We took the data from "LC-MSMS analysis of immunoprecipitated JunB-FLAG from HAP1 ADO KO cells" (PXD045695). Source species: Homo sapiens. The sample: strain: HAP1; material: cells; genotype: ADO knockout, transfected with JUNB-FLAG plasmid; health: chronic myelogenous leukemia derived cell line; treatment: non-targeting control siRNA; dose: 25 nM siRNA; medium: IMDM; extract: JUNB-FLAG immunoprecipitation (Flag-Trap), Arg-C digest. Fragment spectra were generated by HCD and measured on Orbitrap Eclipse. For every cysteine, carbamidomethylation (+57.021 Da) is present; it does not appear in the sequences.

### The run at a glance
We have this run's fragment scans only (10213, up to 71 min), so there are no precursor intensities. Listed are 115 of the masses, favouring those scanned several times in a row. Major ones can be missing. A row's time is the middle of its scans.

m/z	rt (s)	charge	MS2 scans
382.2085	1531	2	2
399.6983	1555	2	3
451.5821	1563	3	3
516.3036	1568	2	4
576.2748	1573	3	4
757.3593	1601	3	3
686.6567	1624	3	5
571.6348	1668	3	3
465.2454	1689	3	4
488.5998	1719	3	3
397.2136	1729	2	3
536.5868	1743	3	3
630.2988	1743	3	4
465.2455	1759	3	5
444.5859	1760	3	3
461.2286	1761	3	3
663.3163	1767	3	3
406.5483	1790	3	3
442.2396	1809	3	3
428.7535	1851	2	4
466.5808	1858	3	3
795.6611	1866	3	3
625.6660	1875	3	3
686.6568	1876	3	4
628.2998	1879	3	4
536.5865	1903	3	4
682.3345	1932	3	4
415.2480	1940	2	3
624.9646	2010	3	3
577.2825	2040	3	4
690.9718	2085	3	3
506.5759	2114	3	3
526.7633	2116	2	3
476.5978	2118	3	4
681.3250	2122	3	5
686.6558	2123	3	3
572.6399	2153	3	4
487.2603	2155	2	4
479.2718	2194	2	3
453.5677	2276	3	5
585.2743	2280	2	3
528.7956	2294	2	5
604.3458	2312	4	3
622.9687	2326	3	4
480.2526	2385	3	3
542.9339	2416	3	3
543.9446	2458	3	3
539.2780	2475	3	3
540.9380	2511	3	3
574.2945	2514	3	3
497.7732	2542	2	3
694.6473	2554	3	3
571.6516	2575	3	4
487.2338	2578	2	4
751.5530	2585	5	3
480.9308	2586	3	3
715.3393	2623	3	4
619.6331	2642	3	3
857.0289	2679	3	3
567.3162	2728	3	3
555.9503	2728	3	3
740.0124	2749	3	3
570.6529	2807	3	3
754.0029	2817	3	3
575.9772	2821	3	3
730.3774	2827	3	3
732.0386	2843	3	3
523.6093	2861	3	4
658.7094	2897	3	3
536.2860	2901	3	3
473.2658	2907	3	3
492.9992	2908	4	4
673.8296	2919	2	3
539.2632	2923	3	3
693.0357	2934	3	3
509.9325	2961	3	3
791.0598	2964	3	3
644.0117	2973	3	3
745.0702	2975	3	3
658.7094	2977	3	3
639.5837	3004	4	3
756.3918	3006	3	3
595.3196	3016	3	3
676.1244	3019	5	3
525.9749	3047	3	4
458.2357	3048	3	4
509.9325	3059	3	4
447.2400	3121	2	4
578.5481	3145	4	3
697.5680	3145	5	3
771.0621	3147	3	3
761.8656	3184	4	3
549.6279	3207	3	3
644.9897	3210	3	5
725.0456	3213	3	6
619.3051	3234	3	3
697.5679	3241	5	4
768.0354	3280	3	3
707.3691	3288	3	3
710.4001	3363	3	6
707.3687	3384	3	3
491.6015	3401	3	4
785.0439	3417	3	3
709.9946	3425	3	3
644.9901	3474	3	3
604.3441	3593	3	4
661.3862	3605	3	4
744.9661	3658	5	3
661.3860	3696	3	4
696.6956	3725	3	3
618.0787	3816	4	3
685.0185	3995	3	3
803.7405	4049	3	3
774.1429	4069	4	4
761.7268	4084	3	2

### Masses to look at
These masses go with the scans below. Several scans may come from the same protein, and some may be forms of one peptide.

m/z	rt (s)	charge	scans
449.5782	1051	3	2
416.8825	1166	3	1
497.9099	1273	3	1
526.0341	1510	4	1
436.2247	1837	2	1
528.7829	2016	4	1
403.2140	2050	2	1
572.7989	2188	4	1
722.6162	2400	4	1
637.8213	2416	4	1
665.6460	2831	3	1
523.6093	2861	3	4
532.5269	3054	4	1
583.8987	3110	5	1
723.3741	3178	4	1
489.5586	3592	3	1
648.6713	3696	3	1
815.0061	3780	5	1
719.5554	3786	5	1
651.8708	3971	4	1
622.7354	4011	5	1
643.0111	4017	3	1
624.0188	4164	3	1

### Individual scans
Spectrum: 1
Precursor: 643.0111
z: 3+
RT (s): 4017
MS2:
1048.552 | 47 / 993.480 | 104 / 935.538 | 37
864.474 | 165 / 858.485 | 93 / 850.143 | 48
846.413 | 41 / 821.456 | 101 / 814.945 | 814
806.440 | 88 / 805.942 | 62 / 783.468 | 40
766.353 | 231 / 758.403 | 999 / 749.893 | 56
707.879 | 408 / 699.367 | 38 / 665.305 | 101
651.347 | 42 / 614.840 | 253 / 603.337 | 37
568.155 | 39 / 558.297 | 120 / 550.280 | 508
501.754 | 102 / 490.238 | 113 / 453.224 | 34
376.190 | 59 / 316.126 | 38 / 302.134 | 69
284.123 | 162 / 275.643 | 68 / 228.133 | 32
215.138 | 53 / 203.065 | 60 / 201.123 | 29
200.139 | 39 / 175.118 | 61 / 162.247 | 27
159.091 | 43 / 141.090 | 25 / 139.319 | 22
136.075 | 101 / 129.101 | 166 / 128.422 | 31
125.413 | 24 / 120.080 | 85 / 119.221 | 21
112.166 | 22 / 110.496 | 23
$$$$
Labelled peaks: {"y1": 175.118, "y3": 453.224, "y4": 550.280, "y4²⁺": 275.643, "y5": 665.305, "y6": 766.353, "y8": 993.480, "b5": 651.347, "b7": 821.456, "imm(F)": 120.080}
Putative IDs:
- FKFIDIGINLTDPMFR (confidence 99%)

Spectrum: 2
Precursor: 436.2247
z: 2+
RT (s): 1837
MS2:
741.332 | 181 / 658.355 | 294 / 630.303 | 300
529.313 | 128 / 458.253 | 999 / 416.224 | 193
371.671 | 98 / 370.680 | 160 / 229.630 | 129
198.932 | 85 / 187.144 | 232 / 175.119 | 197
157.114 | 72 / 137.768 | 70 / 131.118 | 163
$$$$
Labelled peaks: {"y1": 175.119, "y3": 458.253, "y5": 630.303, "y6-NH3": 741.332, "y6-H2O²⁺": 370.680}
Putative IDs:
- LQGDPWR (confidence 90%)

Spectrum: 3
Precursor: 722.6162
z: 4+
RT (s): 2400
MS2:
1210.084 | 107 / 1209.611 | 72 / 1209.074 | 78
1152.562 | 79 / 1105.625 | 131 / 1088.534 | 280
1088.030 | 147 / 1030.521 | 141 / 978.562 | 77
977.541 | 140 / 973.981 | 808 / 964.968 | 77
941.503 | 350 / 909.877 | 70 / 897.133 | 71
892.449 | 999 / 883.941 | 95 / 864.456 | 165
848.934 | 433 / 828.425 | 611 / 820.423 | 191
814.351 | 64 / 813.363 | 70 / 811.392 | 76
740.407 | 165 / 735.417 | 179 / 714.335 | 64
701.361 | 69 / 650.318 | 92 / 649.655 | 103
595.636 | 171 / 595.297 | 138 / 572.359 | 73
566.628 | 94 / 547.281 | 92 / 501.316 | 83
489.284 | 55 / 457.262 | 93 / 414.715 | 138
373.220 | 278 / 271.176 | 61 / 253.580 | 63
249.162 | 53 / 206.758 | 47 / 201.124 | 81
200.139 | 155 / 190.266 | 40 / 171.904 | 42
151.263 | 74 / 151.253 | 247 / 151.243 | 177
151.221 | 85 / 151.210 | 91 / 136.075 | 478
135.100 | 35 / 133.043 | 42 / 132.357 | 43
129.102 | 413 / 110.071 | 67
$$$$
Labelled peaks: {"y3": 373.220, "y4": 501.316, "y5": 572.359, "y6": 735.417, "y7": 864.456, "y8": 977.541, "y8²⁺": 489.284, "y9": 1105.625, "y12²⁺": 740.407, "y13²⁺": 820.423, "y13³⁺": 547.281, "y14²⁺": 848.934, "y15²⁺": 892.449, "y15³⁺": 595.297, "y16²⁺": 973.981, "y16³⁺": 649.655, "y17²⁺": 1030.521, "y18²⁺": 1088.030, "y21²⁺": 1209.074, "b2": 200.139, "b3": 271.176, "b9": 828.425, "b9²⁺": 414.715, "b10": 941.503, "y15-NH3²⁺": 883.941, "y16-H2O²⁺": 964.968, "b9-NH3": 811.392, "internal-SL": 201.124, "imm(C(cam))": 133.043, "imm(Y)": 136.075, "y15³⁺+i": 595.636, "y18²⁺+i": 1088.534}
Putative IDs:
- AKASLNGADIYSGCCTLKIEYAKPTR (confidence 99%)

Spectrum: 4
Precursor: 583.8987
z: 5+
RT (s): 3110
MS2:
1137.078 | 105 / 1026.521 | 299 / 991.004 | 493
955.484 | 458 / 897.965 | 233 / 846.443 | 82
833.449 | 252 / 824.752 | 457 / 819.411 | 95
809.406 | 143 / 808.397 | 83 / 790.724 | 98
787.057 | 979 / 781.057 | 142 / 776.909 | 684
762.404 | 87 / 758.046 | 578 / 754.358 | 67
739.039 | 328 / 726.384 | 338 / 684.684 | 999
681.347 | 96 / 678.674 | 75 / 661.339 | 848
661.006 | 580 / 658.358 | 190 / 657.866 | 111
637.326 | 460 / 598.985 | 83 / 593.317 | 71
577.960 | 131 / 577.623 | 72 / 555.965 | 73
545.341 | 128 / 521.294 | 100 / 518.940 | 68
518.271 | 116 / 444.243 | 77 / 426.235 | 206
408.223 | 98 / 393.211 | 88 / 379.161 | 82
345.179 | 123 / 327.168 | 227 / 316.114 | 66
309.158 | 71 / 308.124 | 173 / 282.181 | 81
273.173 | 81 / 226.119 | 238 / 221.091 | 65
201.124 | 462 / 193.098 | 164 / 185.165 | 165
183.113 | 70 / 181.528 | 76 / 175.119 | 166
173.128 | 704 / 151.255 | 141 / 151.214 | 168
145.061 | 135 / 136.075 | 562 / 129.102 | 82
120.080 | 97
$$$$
Labelled peaks: {"y1": 175.119, "y4": 545.341, "y4²⁺": 273.173, "y8²⁺": 521.294, "y11²⁺": 726.384, "y12²⁺": 776.909, "y12³⁺": 518.271, "y13²⁺": 833.449, "y13³⁺": 555.965, "y14²⁺": 897.965, "y14³⁺": 598.985, "y15²⁺": 955.484, "y15³⁺": 637.326, "y16²⁺": 991.004, "y16³⁺": 661.006, "y17²⁺": 1026.521, "y17³⁺": 684.684, "y18³⁺": 739.039, "y19³⁺": 758.046, "y20³⁺": 787.057, "y21³⁺": 824.752, "b2": 145.061, "b4": 345.179, "b5": 444.243, "b3-H2O": 226.119, "b4-H2O": 327.168, "b5-H2O": 426.235, "b9-H2O": 846.443, "internal-VT-CO": 173.128, "internal-VT-H2O": 183.113, "internal-GY-CO": 193.098, "internal-VT": 201.124, "internal-GY": 221.091, "internal-SGY": 308.124, "internal-ADE": 316.114, "internal-SGYA": 379.161, "imm(Y)": 136.075, "y16³⁺+i": 661.339}
Putative IDs:
- GSVTVLSGYAADEITHCIRPQDIKER (confidence 99%)

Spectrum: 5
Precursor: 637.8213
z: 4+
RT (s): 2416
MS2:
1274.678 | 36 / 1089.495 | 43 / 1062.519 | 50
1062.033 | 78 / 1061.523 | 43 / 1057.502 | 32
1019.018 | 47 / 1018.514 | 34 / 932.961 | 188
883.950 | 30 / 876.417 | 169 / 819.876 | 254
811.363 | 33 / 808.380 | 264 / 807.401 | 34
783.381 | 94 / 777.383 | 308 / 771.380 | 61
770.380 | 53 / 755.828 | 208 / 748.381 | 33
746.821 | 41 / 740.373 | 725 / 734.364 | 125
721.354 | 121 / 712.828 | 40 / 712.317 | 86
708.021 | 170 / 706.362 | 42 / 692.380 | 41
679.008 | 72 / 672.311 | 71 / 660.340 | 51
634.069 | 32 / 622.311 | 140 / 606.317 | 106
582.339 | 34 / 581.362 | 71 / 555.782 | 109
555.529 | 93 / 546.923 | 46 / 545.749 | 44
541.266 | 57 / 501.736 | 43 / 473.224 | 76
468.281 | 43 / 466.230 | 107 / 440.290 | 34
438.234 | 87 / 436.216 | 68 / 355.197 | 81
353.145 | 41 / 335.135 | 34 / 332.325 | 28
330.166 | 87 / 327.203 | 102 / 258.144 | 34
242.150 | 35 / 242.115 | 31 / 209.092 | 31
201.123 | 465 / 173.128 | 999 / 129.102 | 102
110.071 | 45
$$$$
Labelled peaks: {"y4": 436.216, "y6": 606.317, "y7": 721.354, "y8": 808.380, "y9²⁺": 473.224, "y10²⁺": 501.736, "y11": 1089.495, "y14²⁺": 712.317, "y15²⁺": 755.828, "y16²⁺": 819.876, "y16³⁺": 546.923, "y17²⁺": 876.417, "y18²⁺": 932.961, "y18³⁺": 622.311, "y20³⁺": 679.008, "y21²⁺": 1061.523, "y21³⁺": 708.021, "y22³⁺": 740.373, "y22⁴⁺": 555.529, "y23³⁺": 783.381, "b2": 201.123, "b3": 330.166, "y15-H2O²⁺": 746.821, "y16-NH3²⁺": 811.363, "a2": 173.128, "internal-PSG": 242.115, "internal-SGI": 258.144, "internal-GNY": 335.135, "internal-PSGI": 355.197, "internal-PSGIL": 468.281, "internal-PSGILL": 581.362, "imm(H)": 110.071, "y22⁴⁺+i": 555.782, "y21²⁺+i": 1062.033}
Putative IDs:
- SLEPSGILLKSGNYSGHSDGISSSR (confidence 99%)

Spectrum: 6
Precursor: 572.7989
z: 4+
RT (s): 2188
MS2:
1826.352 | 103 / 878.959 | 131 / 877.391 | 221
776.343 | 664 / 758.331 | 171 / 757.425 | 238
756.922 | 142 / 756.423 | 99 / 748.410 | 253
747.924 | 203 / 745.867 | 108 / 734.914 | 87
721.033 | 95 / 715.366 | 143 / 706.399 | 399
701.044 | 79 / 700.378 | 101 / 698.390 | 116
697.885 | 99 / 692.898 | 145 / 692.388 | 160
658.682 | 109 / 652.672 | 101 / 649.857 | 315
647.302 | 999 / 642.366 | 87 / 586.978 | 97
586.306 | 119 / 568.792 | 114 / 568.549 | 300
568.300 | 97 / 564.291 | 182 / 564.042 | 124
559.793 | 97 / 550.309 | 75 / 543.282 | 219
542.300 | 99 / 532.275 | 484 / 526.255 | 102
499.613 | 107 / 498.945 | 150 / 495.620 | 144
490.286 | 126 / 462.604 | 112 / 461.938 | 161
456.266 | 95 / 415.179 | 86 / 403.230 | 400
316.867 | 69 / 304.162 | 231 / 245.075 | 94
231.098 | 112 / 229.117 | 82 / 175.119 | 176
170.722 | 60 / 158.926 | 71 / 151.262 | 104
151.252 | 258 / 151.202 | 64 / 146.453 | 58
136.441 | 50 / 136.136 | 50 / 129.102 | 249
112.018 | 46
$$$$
Labelled peaks: {"y1": 175.119, "y2": 304.162, "y3": 403.230, "y4": 532.275, "y5": 647.302, "y6": 776.343, "y7": 877.391, "y17³⁺": 658.682, "b5": 543.282, "b12²⁺": 649.857, "b13²⁺": 706.399, "b14²⁺": 756.922, "b16²⁺": 878.959, "b16³⁺": 586.306, "y6-H2O": 758.331, "b5-NH3": 526.255, "b13-NH3²⁺": 697.885, "b14-H2O²⁺": 747.924, "b14-NH3²⁺": 748.410, "prec-H2O⁴⁺": 568.300, "prec-NH3⁴⁺": 568.549, "internal-DI": 229.117, "internal-TE": 231.098, "internal-ED": 245.075, "b13-NH3²⁺+i": 698.390, "b14²⁺+i": 757.425}
Putative IDs:
- KADIDLTKRAGELTEDEVER (confidence 99%)

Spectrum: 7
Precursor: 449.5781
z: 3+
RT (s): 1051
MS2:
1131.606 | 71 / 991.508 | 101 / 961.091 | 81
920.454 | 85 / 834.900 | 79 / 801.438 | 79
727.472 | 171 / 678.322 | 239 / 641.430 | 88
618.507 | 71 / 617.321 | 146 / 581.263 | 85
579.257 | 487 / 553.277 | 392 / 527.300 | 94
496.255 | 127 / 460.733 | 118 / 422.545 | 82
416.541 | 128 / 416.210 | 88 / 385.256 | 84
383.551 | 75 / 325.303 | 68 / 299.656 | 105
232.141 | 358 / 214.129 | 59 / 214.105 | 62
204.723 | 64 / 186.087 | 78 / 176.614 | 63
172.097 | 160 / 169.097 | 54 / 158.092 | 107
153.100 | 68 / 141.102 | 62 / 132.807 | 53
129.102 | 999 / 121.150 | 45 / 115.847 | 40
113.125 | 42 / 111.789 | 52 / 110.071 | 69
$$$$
Labelled peaks: {"y2": 232.141, "y5": 579.257, "y6": 678.322, "y9": 920.454, "y9²⁺": 460.733, "y10": 991.508, "y10²⁺": 496.255, "y11²⁺": 553.277, "y12²⁺": 617.321, "y1-NH3": 158.092, "y2-H2O": 214.129, "internal-AGG": 186.087}
Putative IDs:
- IKNAGGKVTMDGR (confidence 99%)

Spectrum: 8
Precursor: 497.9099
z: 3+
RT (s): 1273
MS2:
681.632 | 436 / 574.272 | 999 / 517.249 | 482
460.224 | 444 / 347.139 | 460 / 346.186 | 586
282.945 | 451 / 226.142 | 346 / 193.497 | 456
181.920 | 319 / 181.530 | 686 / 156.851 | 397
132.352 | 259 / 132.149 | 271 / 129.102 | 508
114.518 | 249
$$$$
Labelled peaks: {"y4": 346.186, "y6": 460.224, "y7": 517.249, "y8": 574.272, "b4": 347.139}
Putative IDs:
- SGAMVKMAAAGGGGGGGR (confidence 90%)

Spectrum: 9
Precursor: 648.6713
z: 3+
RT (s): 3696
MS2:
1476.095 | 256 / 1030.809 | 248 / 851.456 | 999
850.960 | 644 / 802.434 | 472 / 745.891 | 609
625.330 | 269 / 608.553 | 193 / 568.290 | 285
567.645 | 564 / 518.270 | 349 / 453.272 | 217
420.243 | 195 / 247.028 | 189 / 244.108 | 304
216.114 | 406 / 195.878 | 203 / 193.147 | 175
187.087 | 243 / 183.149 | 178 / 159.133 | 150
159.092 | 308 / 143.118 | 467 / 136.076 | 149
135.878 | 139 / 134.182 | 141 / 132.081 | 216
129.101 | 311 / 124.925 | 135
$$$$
Labelled peaks: {"y5": 518.270, "y10²⁺": 568.290, "y13²⁺": 745.891, "y14²⁺": 802.434, "y15²⁺": 850.960, "y15³⁺": 567.645, "b2": 244.108, "a2": 216.114, "internal-PLEL": 453.272, "imm(W)": 159.092, "y15²⁺+i": 851.456}
Putative IDs:
- GWPLELLCEKSIGTANR (confidence 90%)

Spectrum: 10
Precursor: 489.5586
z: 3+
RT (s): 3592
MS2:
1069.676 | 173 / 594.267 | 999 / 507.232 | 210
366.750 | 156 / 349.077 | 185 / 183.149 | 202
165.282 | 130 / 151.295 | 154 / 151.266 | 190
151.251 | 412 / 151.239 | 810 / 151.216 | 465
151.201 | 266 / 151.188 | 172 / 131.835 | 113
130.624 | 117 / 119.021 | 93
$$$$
Labelled peaks: {"y4": 507.232, "y5": 594.267}
Putative IDs:
- SDPLMDTLSSMNR (confidence 60%)

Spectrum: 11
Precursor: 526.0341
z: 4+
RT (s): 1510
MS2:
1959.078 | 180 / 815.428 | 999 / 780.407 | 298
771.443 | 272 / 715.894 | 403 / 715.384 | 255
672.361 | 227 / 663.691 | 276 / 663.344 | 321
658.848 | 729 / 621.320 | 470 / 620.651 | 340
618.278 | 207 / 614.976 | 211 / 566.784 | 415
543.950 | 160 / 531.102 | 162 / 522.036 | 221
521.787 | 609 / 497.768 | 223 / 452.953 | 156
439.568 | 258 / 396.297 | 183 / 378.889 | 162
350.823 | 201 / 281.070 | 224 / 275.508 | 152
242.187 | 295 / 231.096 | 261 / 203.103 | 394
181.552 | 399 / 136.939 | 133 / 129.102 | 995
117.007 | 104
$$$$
Labelled peaks: {"y5": 618.278, "y9²⁺": 566.784, "y11²⁺": 658.848, "y11³⁺": 439.568, "y12²⁺": 715.384, "y14²⁺": 815.428, "y14³⁺": 543.950, "y16³⁺": 620.651, "y17³⁺": 663.344, "b2": 242.187, "b6": 672.361, "prec-NH3⁴⁺": 521.787, "internal-TE-CO": 203.103, "internal-TE": 231.096, "prec-NH3⁴⁺+i": 522.036}
Putative IDs:
- LKTEAEIALKEKEAENER (confidence 90%)

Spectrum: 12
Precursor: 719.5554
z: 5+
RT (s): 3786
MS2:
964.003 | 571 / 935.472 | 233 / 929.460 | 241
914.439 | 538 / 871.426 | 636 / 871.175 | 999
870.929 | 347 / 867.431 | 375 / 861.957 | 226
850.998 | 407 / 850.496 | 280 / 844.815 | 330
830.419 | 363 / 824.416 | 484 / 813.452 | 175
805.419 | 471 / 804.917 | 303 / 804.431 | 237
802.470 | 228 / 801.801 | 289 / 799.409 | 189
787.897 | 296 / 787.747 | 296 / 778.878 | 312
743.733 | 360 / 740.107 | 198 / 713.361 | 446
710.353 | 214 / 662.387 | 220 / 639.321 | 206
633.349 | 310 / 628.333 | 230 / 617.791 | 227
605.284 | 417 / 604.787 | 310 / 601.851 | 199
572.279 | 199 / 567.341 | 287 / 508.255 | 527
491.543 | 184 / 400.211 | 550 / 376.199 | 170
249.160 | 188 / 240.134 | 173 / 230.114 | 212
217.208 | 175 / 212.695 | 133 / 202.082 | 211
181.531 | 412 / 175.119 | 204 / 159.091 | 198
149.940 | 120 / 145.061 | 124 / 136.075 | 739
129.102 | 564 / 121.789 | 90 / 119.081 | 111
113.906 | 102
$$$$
Labelled peaks: {"y1": 175.119, "y4": 508.255, "y6": 799.409, "y6²⁺": 400.211, "y7": 914.439, "y10²⁺": 628.333, "y18³⁺": 743.733, "b10²⁺": 617.791, "y13-H2O²⁺": 804.431, "y13-NH3²⁺": 804.917, "b7-H2O": 830.419, "imm(Y)": 136.075, "y13-NH3²⁺+i": 805.419}
Putative IDs:
- LGEEQKYEEQMAYLQQKELDLIDYKFGER (confidence 60%)

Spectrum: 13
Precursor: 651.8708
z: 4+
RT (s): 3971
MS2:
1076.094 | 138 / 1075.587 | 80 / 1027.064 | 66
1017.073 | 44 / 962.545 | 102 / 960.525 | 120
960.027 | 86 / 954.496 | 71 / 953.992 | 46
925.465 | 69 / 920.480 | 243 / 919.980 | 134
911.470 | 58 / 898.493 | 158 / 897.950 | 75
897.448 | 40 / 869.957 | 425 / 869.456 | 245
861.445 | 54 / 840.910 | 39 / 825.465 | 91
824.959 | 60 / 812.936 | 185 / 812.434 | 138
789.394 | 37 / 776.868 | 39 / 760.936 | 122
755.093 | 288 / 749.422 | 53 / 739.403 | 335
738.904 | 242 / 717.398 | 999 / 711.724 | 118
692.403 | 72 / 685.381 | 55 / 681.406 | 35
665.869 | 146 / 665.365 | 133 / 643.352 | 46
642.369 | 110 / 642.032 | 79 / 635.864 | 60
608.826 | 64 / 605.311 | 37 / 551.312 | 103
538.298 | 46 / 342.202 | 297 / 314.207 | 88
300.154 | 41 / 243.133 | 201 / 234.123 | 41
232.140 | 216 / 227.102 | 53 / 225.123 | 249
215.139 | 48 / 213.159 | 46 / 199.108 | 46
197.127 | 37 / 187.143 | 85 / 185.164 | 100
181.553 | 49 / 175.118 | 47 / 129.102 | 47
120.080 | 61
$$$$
Labelled peaks: {"y1": 175.118, "y2": 232.140, "y11²⁺": 635.864, "y12²⁺": 692.403, "y13²⁺": 760.936, "y14²⁺": 824.959, "y15²⁺": 898.493, "y16²⁺": 962.545, "y16³⁺": 642.032, "y17²⁺": 1027.064, "y18²⁺": 1075.587, "y18³⁺": 717.398, "y19³⁺": 755.093, "b2": 243.133, "b3": 342.202, "b2-H2O": 225.123, "a2": 215.139, "a3": 314.207, "internal-LV-CO": 185.164, "internal-PE-CO": 199.108, "internal-LV": 213.159, "internal-PE": 227.102, "imm(F)": 120.080, "y16³⁺+i": 642.369, "y14²⁺+i": 825.465, "y18²⁺+i": 1076.094}
Putative IDs:
- (+42.01)-SLVIPEKFQHILRVLNTNIDGR (confidence 99%)

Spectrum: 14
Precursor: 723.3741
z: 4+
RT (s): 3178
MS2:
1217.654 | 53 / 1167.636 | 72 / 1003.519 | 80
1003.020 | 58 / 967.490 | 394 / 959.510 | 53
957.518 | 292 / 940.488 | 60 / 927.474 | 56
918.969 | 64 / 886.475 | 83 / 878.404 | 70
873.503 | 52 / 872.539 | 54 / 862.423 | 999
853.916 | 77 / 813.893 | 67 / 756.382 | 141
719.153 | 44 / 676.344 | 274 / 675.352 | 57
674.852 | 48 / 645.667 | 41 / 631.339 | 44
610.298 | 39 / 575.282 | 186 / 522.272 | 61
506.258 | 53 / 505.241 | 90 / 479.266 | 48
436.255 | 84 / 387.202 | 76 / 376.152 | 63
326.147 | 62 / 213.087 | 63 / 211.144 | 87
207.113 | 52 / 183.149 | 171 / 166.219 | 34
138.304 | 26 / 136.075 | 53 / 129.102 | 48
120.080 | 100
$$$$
Labelled peaks: {"y7": 872.539, "y10": 1217.654, "y11²⁺": 674.852, "y12²⁺": 756.382, "y13²⁺": 813.893, "y14²⁺": 862.423, "y14³⁺": 575.282, "y15²⁺": 918.969, "y16²⁺": 967.490, "y17²⁺": 1003.020, "b4": 326.147, "b6": 522.272, "b8": 676.344, "b10": 886.475, "b11": 957.518, "b13": 1167.636, "y14-NH3²⁺": 853.916, "b6-NH3": 505.241, "b11-NH3": 940.488, "internal-PL-CO": 183.149, "internal-PL": 211.144, "internal-PD": 213.087, "internal-PDY": 376.152, "internal-PGPLA": 436.255, "imm(Y)": 136.075, "y11²⁺+i": 675.352, "y17²⁺+i": 1003.519}
Putative IDs:
- GPGNPVPGPLAPLPDYMSEEKLQEKAR (confidence 90%)

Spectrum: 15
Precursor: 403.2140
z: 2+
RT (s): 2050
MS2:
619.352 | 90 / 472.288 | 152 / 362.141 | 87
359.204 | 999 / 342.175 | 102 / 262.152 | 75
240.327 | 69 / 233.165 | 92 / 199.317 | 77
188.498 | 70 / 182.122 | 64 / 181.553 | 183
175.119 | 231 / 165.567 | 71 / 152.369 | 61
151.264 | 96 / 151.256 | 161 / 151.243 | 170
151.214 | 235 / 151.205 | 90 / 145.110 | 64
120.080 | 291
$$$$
Labelled peaks: {"y1": 175.119, "y2": 262.152, "y3": 359.204, "y4": 472.288, "y5": 619.352, "y3-NH3": 342.175, "imm(F)": 120.080}
Putative IDs:
- EGFLPSR (confidence 85%)
- ADFLPSR (confidence 5%)
More than one sequence is compatible with the scan.

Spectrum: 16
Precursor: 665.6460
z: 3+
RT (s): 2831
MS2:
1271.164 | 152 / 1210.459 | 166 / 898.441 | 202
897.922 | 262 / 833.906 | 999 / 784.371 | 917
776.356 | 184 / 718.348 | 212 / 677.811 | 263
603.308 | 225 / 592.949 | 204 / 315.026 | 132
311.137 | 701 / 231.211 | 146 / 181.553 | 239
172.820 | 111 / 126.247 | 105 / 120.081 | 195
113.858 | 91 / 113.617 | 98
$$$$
Labelled peaks: {"y5": 603.308, "y6": 718.348, "y11²⁺": 677.811, "y13²⁺": 784.371, "y14²⁺": 833.906, "y15²⁺": 897.922, "b3-H2O": 311.137, "imm(F)": 120.081}
Putative IDs:
- EAQVNVRMDSFDEDLAR (confidence 90%)

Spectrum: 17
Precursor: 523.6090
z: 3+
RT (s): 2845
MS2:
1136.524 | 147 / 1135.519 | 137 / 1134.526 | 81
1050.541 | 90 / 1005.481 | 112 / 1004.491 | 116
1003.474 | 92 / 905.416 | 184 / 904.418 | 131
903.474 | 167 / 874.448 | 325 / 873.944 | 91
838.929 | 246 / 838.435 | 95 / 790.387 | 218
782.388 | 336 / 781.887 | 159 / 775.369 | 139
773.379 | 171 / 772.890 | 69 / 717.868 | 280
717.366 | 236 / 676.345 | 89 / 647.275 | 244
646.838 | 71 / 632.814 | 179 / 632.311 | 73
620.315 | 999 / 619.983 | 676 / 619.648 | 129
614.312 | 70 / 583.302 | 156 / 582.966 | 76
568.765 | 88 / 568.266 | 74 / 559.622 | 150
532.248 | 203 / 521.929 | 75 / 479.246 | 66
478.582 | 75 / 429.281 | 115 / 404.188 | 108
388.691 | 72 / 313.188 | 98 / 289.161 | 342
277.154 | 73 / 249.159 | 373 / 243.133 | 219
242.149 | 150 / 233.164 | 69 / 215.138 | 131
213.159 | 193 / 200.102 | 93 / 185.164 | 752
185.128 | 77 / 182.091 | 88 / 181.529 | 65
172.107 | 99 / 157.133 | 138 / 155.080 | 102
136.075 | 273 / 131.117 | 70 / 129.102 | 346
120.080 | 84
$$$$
Labelled peaks: {"y4": 429.281, "y6": 676.345, "y7": 790.387, "y8": 903.474, "y9": 1050.541, "y11²⁺": 646.838, "b2": 277.154, "y1-H2O": 129.102, "a2": 249.159, "imm(F)": 120.080, "imm(Y)": 136.075}
Putative IDs:
- YIELFLNSCPKGK (confidence 90%)
Another precursor seems to contribute: VLQALEGLKMVEKDQDGGR (4+, m/z 522.28): b2 213.159, y3 289.161, y4 404.188, y5 532.248, y6 647.275, y7 775.369, y8 904.418, y9 1003.474, y10 1134.526

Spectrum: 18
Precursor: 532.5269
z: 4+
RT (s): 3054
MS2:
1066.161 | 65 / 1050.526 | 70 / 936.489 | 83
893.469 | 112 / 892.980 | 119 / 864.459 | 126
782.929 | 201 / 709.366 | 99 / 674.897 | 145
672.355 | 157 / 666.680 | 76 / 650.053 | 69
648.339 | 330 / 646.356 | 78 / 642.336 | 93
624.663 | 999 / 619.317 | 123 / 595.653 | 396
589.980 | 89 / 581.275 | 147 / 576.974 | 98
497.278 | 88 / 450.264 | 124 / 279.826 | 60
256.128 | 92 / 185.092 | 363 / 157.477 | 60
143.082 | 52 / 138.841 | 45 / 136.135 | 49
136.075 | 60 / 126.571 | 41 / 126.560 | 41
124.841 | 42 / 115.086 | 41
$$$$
Labelled peaks: {"y5": 581.275, "y6": 709.366, "y11²⁺": 674.897, "y11³⁺": 450.264, "y13²⁺": 782.929, "y14²⁺": 864.459, "y15²⁺": 892.980, "y15³⁺": 595.653, "y16²⁺": 936.489, "y16³⁺": 624.663, "y17³⁺": 648.339, "b2": 185.092, "b3": 256.128, "internal-AA-CO": 115.086, "internal-AA": 143.082, "imm(Y)": 136.075}
Putative IDs:
- (+42.01)-AAASGYTDLREKLKSMTSR (confidence 90%)

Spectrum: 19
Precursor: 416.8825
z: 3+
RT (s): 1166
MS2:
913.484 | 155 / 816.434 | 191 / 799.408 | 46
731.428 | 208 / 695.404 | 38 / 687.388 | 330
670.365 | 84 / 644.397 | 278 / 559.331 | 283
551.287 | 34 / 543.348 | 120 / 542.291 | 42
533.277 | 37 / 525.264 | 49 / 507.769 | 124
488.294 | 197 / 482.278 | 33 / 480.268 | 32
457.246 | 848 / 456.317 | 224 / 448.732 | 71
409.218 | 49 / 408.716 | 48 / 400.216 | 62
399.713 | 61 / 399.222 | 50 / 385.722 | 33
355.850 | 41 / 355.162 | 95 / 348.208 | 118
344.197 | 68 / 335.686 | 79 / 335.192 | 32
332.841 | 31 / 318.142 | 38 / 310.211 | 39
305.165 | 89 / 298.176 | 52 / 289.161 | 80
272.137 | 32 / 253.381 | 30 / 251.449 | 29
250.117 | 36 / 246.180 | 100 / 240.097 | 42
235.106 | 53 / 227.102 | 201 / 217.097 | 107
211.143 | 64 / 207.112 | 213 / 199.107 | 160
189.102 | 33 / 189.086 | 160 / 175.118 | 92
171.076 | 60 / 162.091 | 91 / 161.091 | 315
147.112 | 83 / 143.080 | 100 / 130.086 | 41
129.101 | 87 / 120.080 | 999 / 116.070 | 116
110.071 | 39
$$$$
Labelled peaks: {"y1": 175.118, "y2": 289.161, "y4": 488.294, "y5": 559.331, "y6": 687.388, "y6²⁺": 344.197, "y7": 816.434, "y7²⁺": 408.716, "y8": 913.484, "y8²⁺": 457.246, "y8³⁺": 305.165, "y9²⁺": 507.769, "y10²⁺": 551.287, "b2": 235.106, "y2-NH3": 272.137, "y6-NH3": 670.365, "y6-NH3²⁺": 335.686, "y7-NH3": 799.408, "y7-H2O²⁺": 399.713, "y8-NH3²⁺": 448.732, "b2-H2O": 217.097, "b3-H2O": 318.142, "a2": 207.112, "internal-AA": 143.080, "internal-ST-CO": 161.091, "internal-ST-H2O": 171.076, "internal-ST": 189.086, "internal-TP": 199.107, "internal-PE": 227.102, "internal-PEQ": 355.162, "imm(F)": 120.080, "y7-H2O²⁺+i": 400.216, "y7²⁺+i": 409.218}
Putative IDs:
- FSTPEQAAKNR (confidence 99%)

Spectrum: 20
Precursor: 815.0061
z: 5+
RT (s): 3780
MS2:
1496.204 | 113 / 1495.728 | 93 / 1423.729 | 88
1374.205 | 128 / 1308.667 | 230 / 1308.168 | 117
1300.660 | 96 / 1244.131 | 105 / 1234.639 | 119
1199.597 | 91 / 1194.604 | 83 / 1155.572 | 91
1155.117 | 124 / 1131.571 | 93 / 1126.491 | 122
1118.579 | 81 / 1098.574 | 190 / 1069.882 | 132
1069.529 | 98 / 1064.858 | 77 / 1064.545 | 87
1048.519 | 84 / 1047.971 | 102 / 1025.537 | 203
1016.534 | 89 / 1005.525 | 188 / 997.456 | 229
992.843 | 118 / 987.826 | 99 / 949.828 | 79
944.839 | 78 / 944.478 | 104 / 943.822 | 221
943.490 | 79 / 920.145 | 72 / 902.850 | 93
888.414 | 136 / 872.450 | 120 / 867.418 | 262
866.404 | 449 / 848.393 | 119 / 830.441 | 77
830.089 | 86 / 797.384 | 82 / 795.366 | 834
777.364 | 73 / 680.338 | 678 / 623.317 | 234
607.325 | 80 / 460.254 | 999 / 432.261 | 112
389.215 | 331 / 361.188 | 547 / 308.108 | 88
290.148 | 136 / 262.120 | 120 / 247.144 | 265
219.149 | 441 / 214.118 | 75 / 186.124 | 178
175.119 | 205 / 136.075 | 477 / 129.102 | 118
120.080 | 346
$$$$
Labelled peaks: {"y1": 175.119, "y2": 290.148, "y3": 389.215, "y5": 623.317, "y6": 680.338, "y7": 795.366, "y8": 866.404, "y9": 997.456, "y10": 1126.491, "y25³⁺": 920.145, "y29³⁺": 1064.545, "y31³⁺": 1155.572, "b2": 247.144, "b3": 361.188, "b4": 460.254, "b5": 607.325, "b25²⁺": 1423.729, "b27³⁺": 1025.537, "y7-H2O": 777.364, "y8-H2O": 848.393, "a2": 219.149, "a4": 432.261, "internal-NV-CO": 186.124, "internal-NV": 214.118, "internal-FN": 262.120, "internal-FC": 308.108, "imm(F)": 120.080, "imm(Y)": 136.075}
Putative IDs:
- VFNVFCLYGNVEKVKFMKSKPGAAMVEMADGYAVDR (confidence 90%)

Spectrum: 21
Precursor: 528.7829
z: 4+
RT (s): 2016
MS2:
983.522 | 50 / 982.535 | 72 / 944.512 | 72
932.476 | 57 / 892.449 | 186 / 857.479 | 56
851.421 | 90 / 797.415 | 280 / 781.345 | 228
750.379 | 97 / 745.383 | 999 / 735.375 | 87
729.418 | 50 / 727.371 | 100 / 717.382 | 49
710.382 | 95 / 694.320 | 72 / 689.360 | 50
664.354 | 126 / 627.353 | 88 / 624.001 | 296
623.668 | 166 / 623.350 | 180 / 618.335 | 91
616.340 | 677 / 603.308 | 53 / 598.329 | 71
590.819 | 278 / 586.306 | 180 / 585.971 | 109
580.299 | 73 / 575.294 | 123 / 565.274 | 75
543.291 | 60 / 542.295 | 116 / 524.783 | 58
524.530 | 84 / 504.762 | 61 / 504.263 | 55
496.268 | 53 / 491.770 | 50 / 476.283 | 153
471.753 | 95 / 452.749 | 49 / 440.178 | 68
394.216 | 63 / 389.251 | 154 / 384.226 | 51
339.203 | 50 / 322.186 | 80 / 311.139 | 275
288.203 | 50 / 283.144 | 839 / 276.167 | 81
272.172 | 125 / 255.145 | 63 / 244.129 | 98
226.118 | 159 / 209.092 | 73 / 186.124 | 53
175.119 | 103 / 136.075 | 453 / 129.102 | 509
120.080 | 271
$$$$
Labelled peaks: {"y1": 175.119, "y2": 276.167, "y3": 389.251, "y4": 476.283, "y5": 623.350, "y6": 710.382, "y7": 797.415, "y9": 982.535, "y9²⁺": 491.770, "y10²⁺": 542.295, "y11²⁺": 590.819, "y11³⁺": 394.216, "y12²⁺": 664.354, "y14²⁺": 750.379, "y15³⁺": 543.291, "y17³⁺": 585.971, "y18³⁺": 623.668, "b2": 244.129, "b9": 932.476, "b15²⁺": 745.383, "b17³⁺": 575.294, "y3-H2O²⁺": 186.124, "b2-H2O": 226.118, "b3-H2O": 339.203, "prec-NH3⁴⁺": 524.530, "internal-PTGK": 384.226, "imm(F)": 120.080, "prec-NH3⁴⁺+i": 524.783, "y17³⁺+i": 586.306, "y18³⁺+i": 624.001}
Putative IDs:
- DKLGAKGDFPTGKSSFSITR (confidence 99%)

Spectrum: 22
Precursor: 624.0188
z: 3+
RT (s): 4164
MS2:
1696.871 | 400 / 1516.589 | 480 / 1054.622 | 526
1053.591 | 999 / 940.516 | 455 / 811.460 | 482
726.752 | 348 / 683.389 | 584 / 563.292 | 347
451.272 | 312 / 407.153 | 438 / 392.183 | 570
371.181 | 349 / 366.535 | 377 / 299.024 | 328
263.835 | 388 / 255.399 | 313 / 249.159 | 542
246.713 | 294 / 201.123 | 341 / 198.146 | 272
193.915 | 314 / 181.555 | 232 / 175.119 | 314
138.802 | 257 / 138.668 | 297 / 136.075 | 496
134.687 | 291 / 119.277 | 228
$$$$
Labelled peaks: {"y1": 175.119, "y8": 940.516, "y9": 1053.591, "y12²⁺": 683.389, "b3": 392.183, "a2": 249.159, "imm(Y)": 136.075}
Putative IDs:
- IYDIVNVLESLHLVSR (confidence 90%)

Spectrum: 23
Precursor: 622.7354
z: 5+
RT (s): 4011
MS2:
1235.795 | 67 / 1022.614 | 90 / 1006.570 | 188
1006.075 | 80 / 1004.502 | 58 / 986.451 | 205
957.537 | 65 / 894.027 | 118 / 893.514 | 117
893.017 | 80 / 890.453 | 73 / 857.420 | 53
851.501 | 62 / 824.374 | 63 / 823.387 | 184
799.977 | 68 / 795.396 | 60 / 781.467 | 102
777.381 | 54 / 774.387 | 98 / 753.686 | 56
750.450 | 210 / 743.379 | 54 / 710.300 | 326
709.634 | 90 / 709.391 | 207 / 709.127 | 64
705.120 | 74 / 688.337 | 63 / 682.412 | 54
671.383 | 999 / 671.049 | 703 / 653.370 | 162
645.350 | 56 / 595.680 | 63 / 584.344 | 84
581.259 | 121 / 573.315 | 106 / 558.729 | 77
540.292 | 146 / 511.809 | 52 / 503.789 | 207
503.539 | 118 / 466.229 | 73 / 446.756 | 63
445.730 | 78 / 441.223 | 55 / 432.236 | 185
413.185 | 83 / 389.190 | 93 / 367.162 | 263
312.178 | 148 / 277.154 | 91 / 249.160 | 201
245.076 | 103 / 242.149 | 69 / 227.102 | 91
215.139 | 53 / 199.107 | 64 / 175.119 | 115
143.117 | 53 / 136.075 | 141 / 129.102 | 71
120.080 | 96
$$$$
Labelled peaks: {"y1": 175.119, "y2": 312.178, "y3": 441.223, "y4": 540.292, "y5": 653.370, "y6": 781.467, "y8": 1022.614, "y8²⁺": 511.809, "y12²⁺": 750.450, "y13²⁺": 799.977, "y14²⁺": 893.017, "y14³⁺": 595.680, "y15²⁺": 957.537, "y16²⁺": 1006.075, "y16³⁺": 671.049, "b2": 277.154, "b9": 986.451, "y7-NH3²⁺": 446.756, "a2": 249.160, "internal-PPGD": 367.162, "internal-PEW": 413.185, "internal-PPGDV": 466.229, "internal-PPGDVD": 581.259, "imm(Y)": 136.075, "y16³⁺+i": 671.383, "y14²⁺+i": 893.514, "y16²⁺+i": 1006.570}
Putative IDs:
- LYPPGDVDEIPEWVHQLVIQKLVEHR (confidence 99%)
Another precursor seems to contribute: TQQLLLATLQEAATTQENVAWR (4+, m/z 622.08): y3 432.236, b5 584.344, y5 645.350, y6 774.387

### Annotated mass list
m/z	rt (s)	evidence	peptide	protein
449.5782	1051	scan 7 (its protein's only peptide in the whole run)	IKNAGGKVTMDGR	PPM1G (rests on one peptide)
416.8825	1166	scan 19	FSTPEQAAKNR	HNRNPL
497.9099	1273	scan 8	SGAMVKMAAAGGGGGGGR	HNRNPL
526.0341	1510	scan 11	LKTEAEIALKEKEAENER	PLEC
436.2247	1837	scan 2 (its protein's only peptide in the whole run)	LQGDPWR	URGCP (rests on one peptide)
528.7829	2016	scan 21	DKLGAKGDFPTGKSSFSITR	THRAP3
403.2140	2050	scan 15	EGFLPSR	-
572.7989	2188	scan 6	KADIDLTKRAGELTEDEVER	RPS18
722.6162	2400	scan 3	AKASLNGADIYSGCCTLKIEYAKPTR	HNRNPL
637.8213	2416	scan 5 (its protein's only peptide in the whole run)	SLEPSGILLKSGNYSGHSDGISSSR	ARHGAP21 (rests on one peptide)
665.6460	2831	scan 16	EAQVNVRMDSFDEDLAR	THRAP3
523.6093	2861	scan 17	YIELFLNSCPKGK	GRSF1
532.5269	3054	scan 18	(+42.01)-AAASGYTDLREKLKSMTSR	ALKBH5
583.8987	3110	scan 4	GSVTVLSGYAADEITHCIRPQDIKER	ALKBH5
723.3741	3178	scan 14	GPGNPVPGPLAPLPDYMSEEKLQEKAR	PRPF8
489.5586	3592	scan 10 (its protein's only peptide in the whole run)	SDPLMDTLSSMNR (uncertain)	UBR7, if the peptide is right (rests on one peptide)
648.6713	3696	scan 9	GWPLELLCEKSIGTANR	ILF3
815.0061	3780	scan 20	VFNVFCLYGNVEKVKFMKSKPGAAMVEMADGYAVDR	HNRNPL
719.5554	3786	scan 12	LGEEQKYEEQMAYLQQKELDLIDYKFGER (uncertain)	E2F7, if the peptide is right
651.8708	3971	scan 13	(+42.01)-SLVIPEKFQHILRVLNTNIDGR	RPS18
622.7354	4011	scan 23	LYPPGDVDEIPEWVHQLVIQKLVEHR	ALKBH5
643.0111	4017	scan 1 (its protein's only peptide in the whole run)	FKFIDIGINLTDPMFR	TATDN1 (rests on one peptide)
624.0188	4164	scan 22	IYDIVNVLESLHLVSR	E2F7

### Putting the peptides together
- Scans 3, 8, 19 and 20: 4 peptides of Heterogeneous nuclear ribonucleoprotein L (HNRNPL, P14866). These scans cover residues 29-46, 247-272, 399-434 and 485-495 of its 589 residues.
- Scans 4, 18 and 23: 3 peptides of RNA demethylase ALKBH5 (ALKBH5, Q6P6C2). These scans cover residues 2-20, 155-180 and 251-276 of its 394 residues.
- Scans 6 and 13: 2 peptides of Small ribosomal subunit protein uS13 (RPS18, P62269). These scans cover residues 2-23 and 47-66 of its 152 residues.
- Scans 16 and 21: 2 peptides of Thyroid hormone receptor-associated protein 3 (THRAP3, Q9Y2W1). These scans cover residues 546-582 of its 955 residues.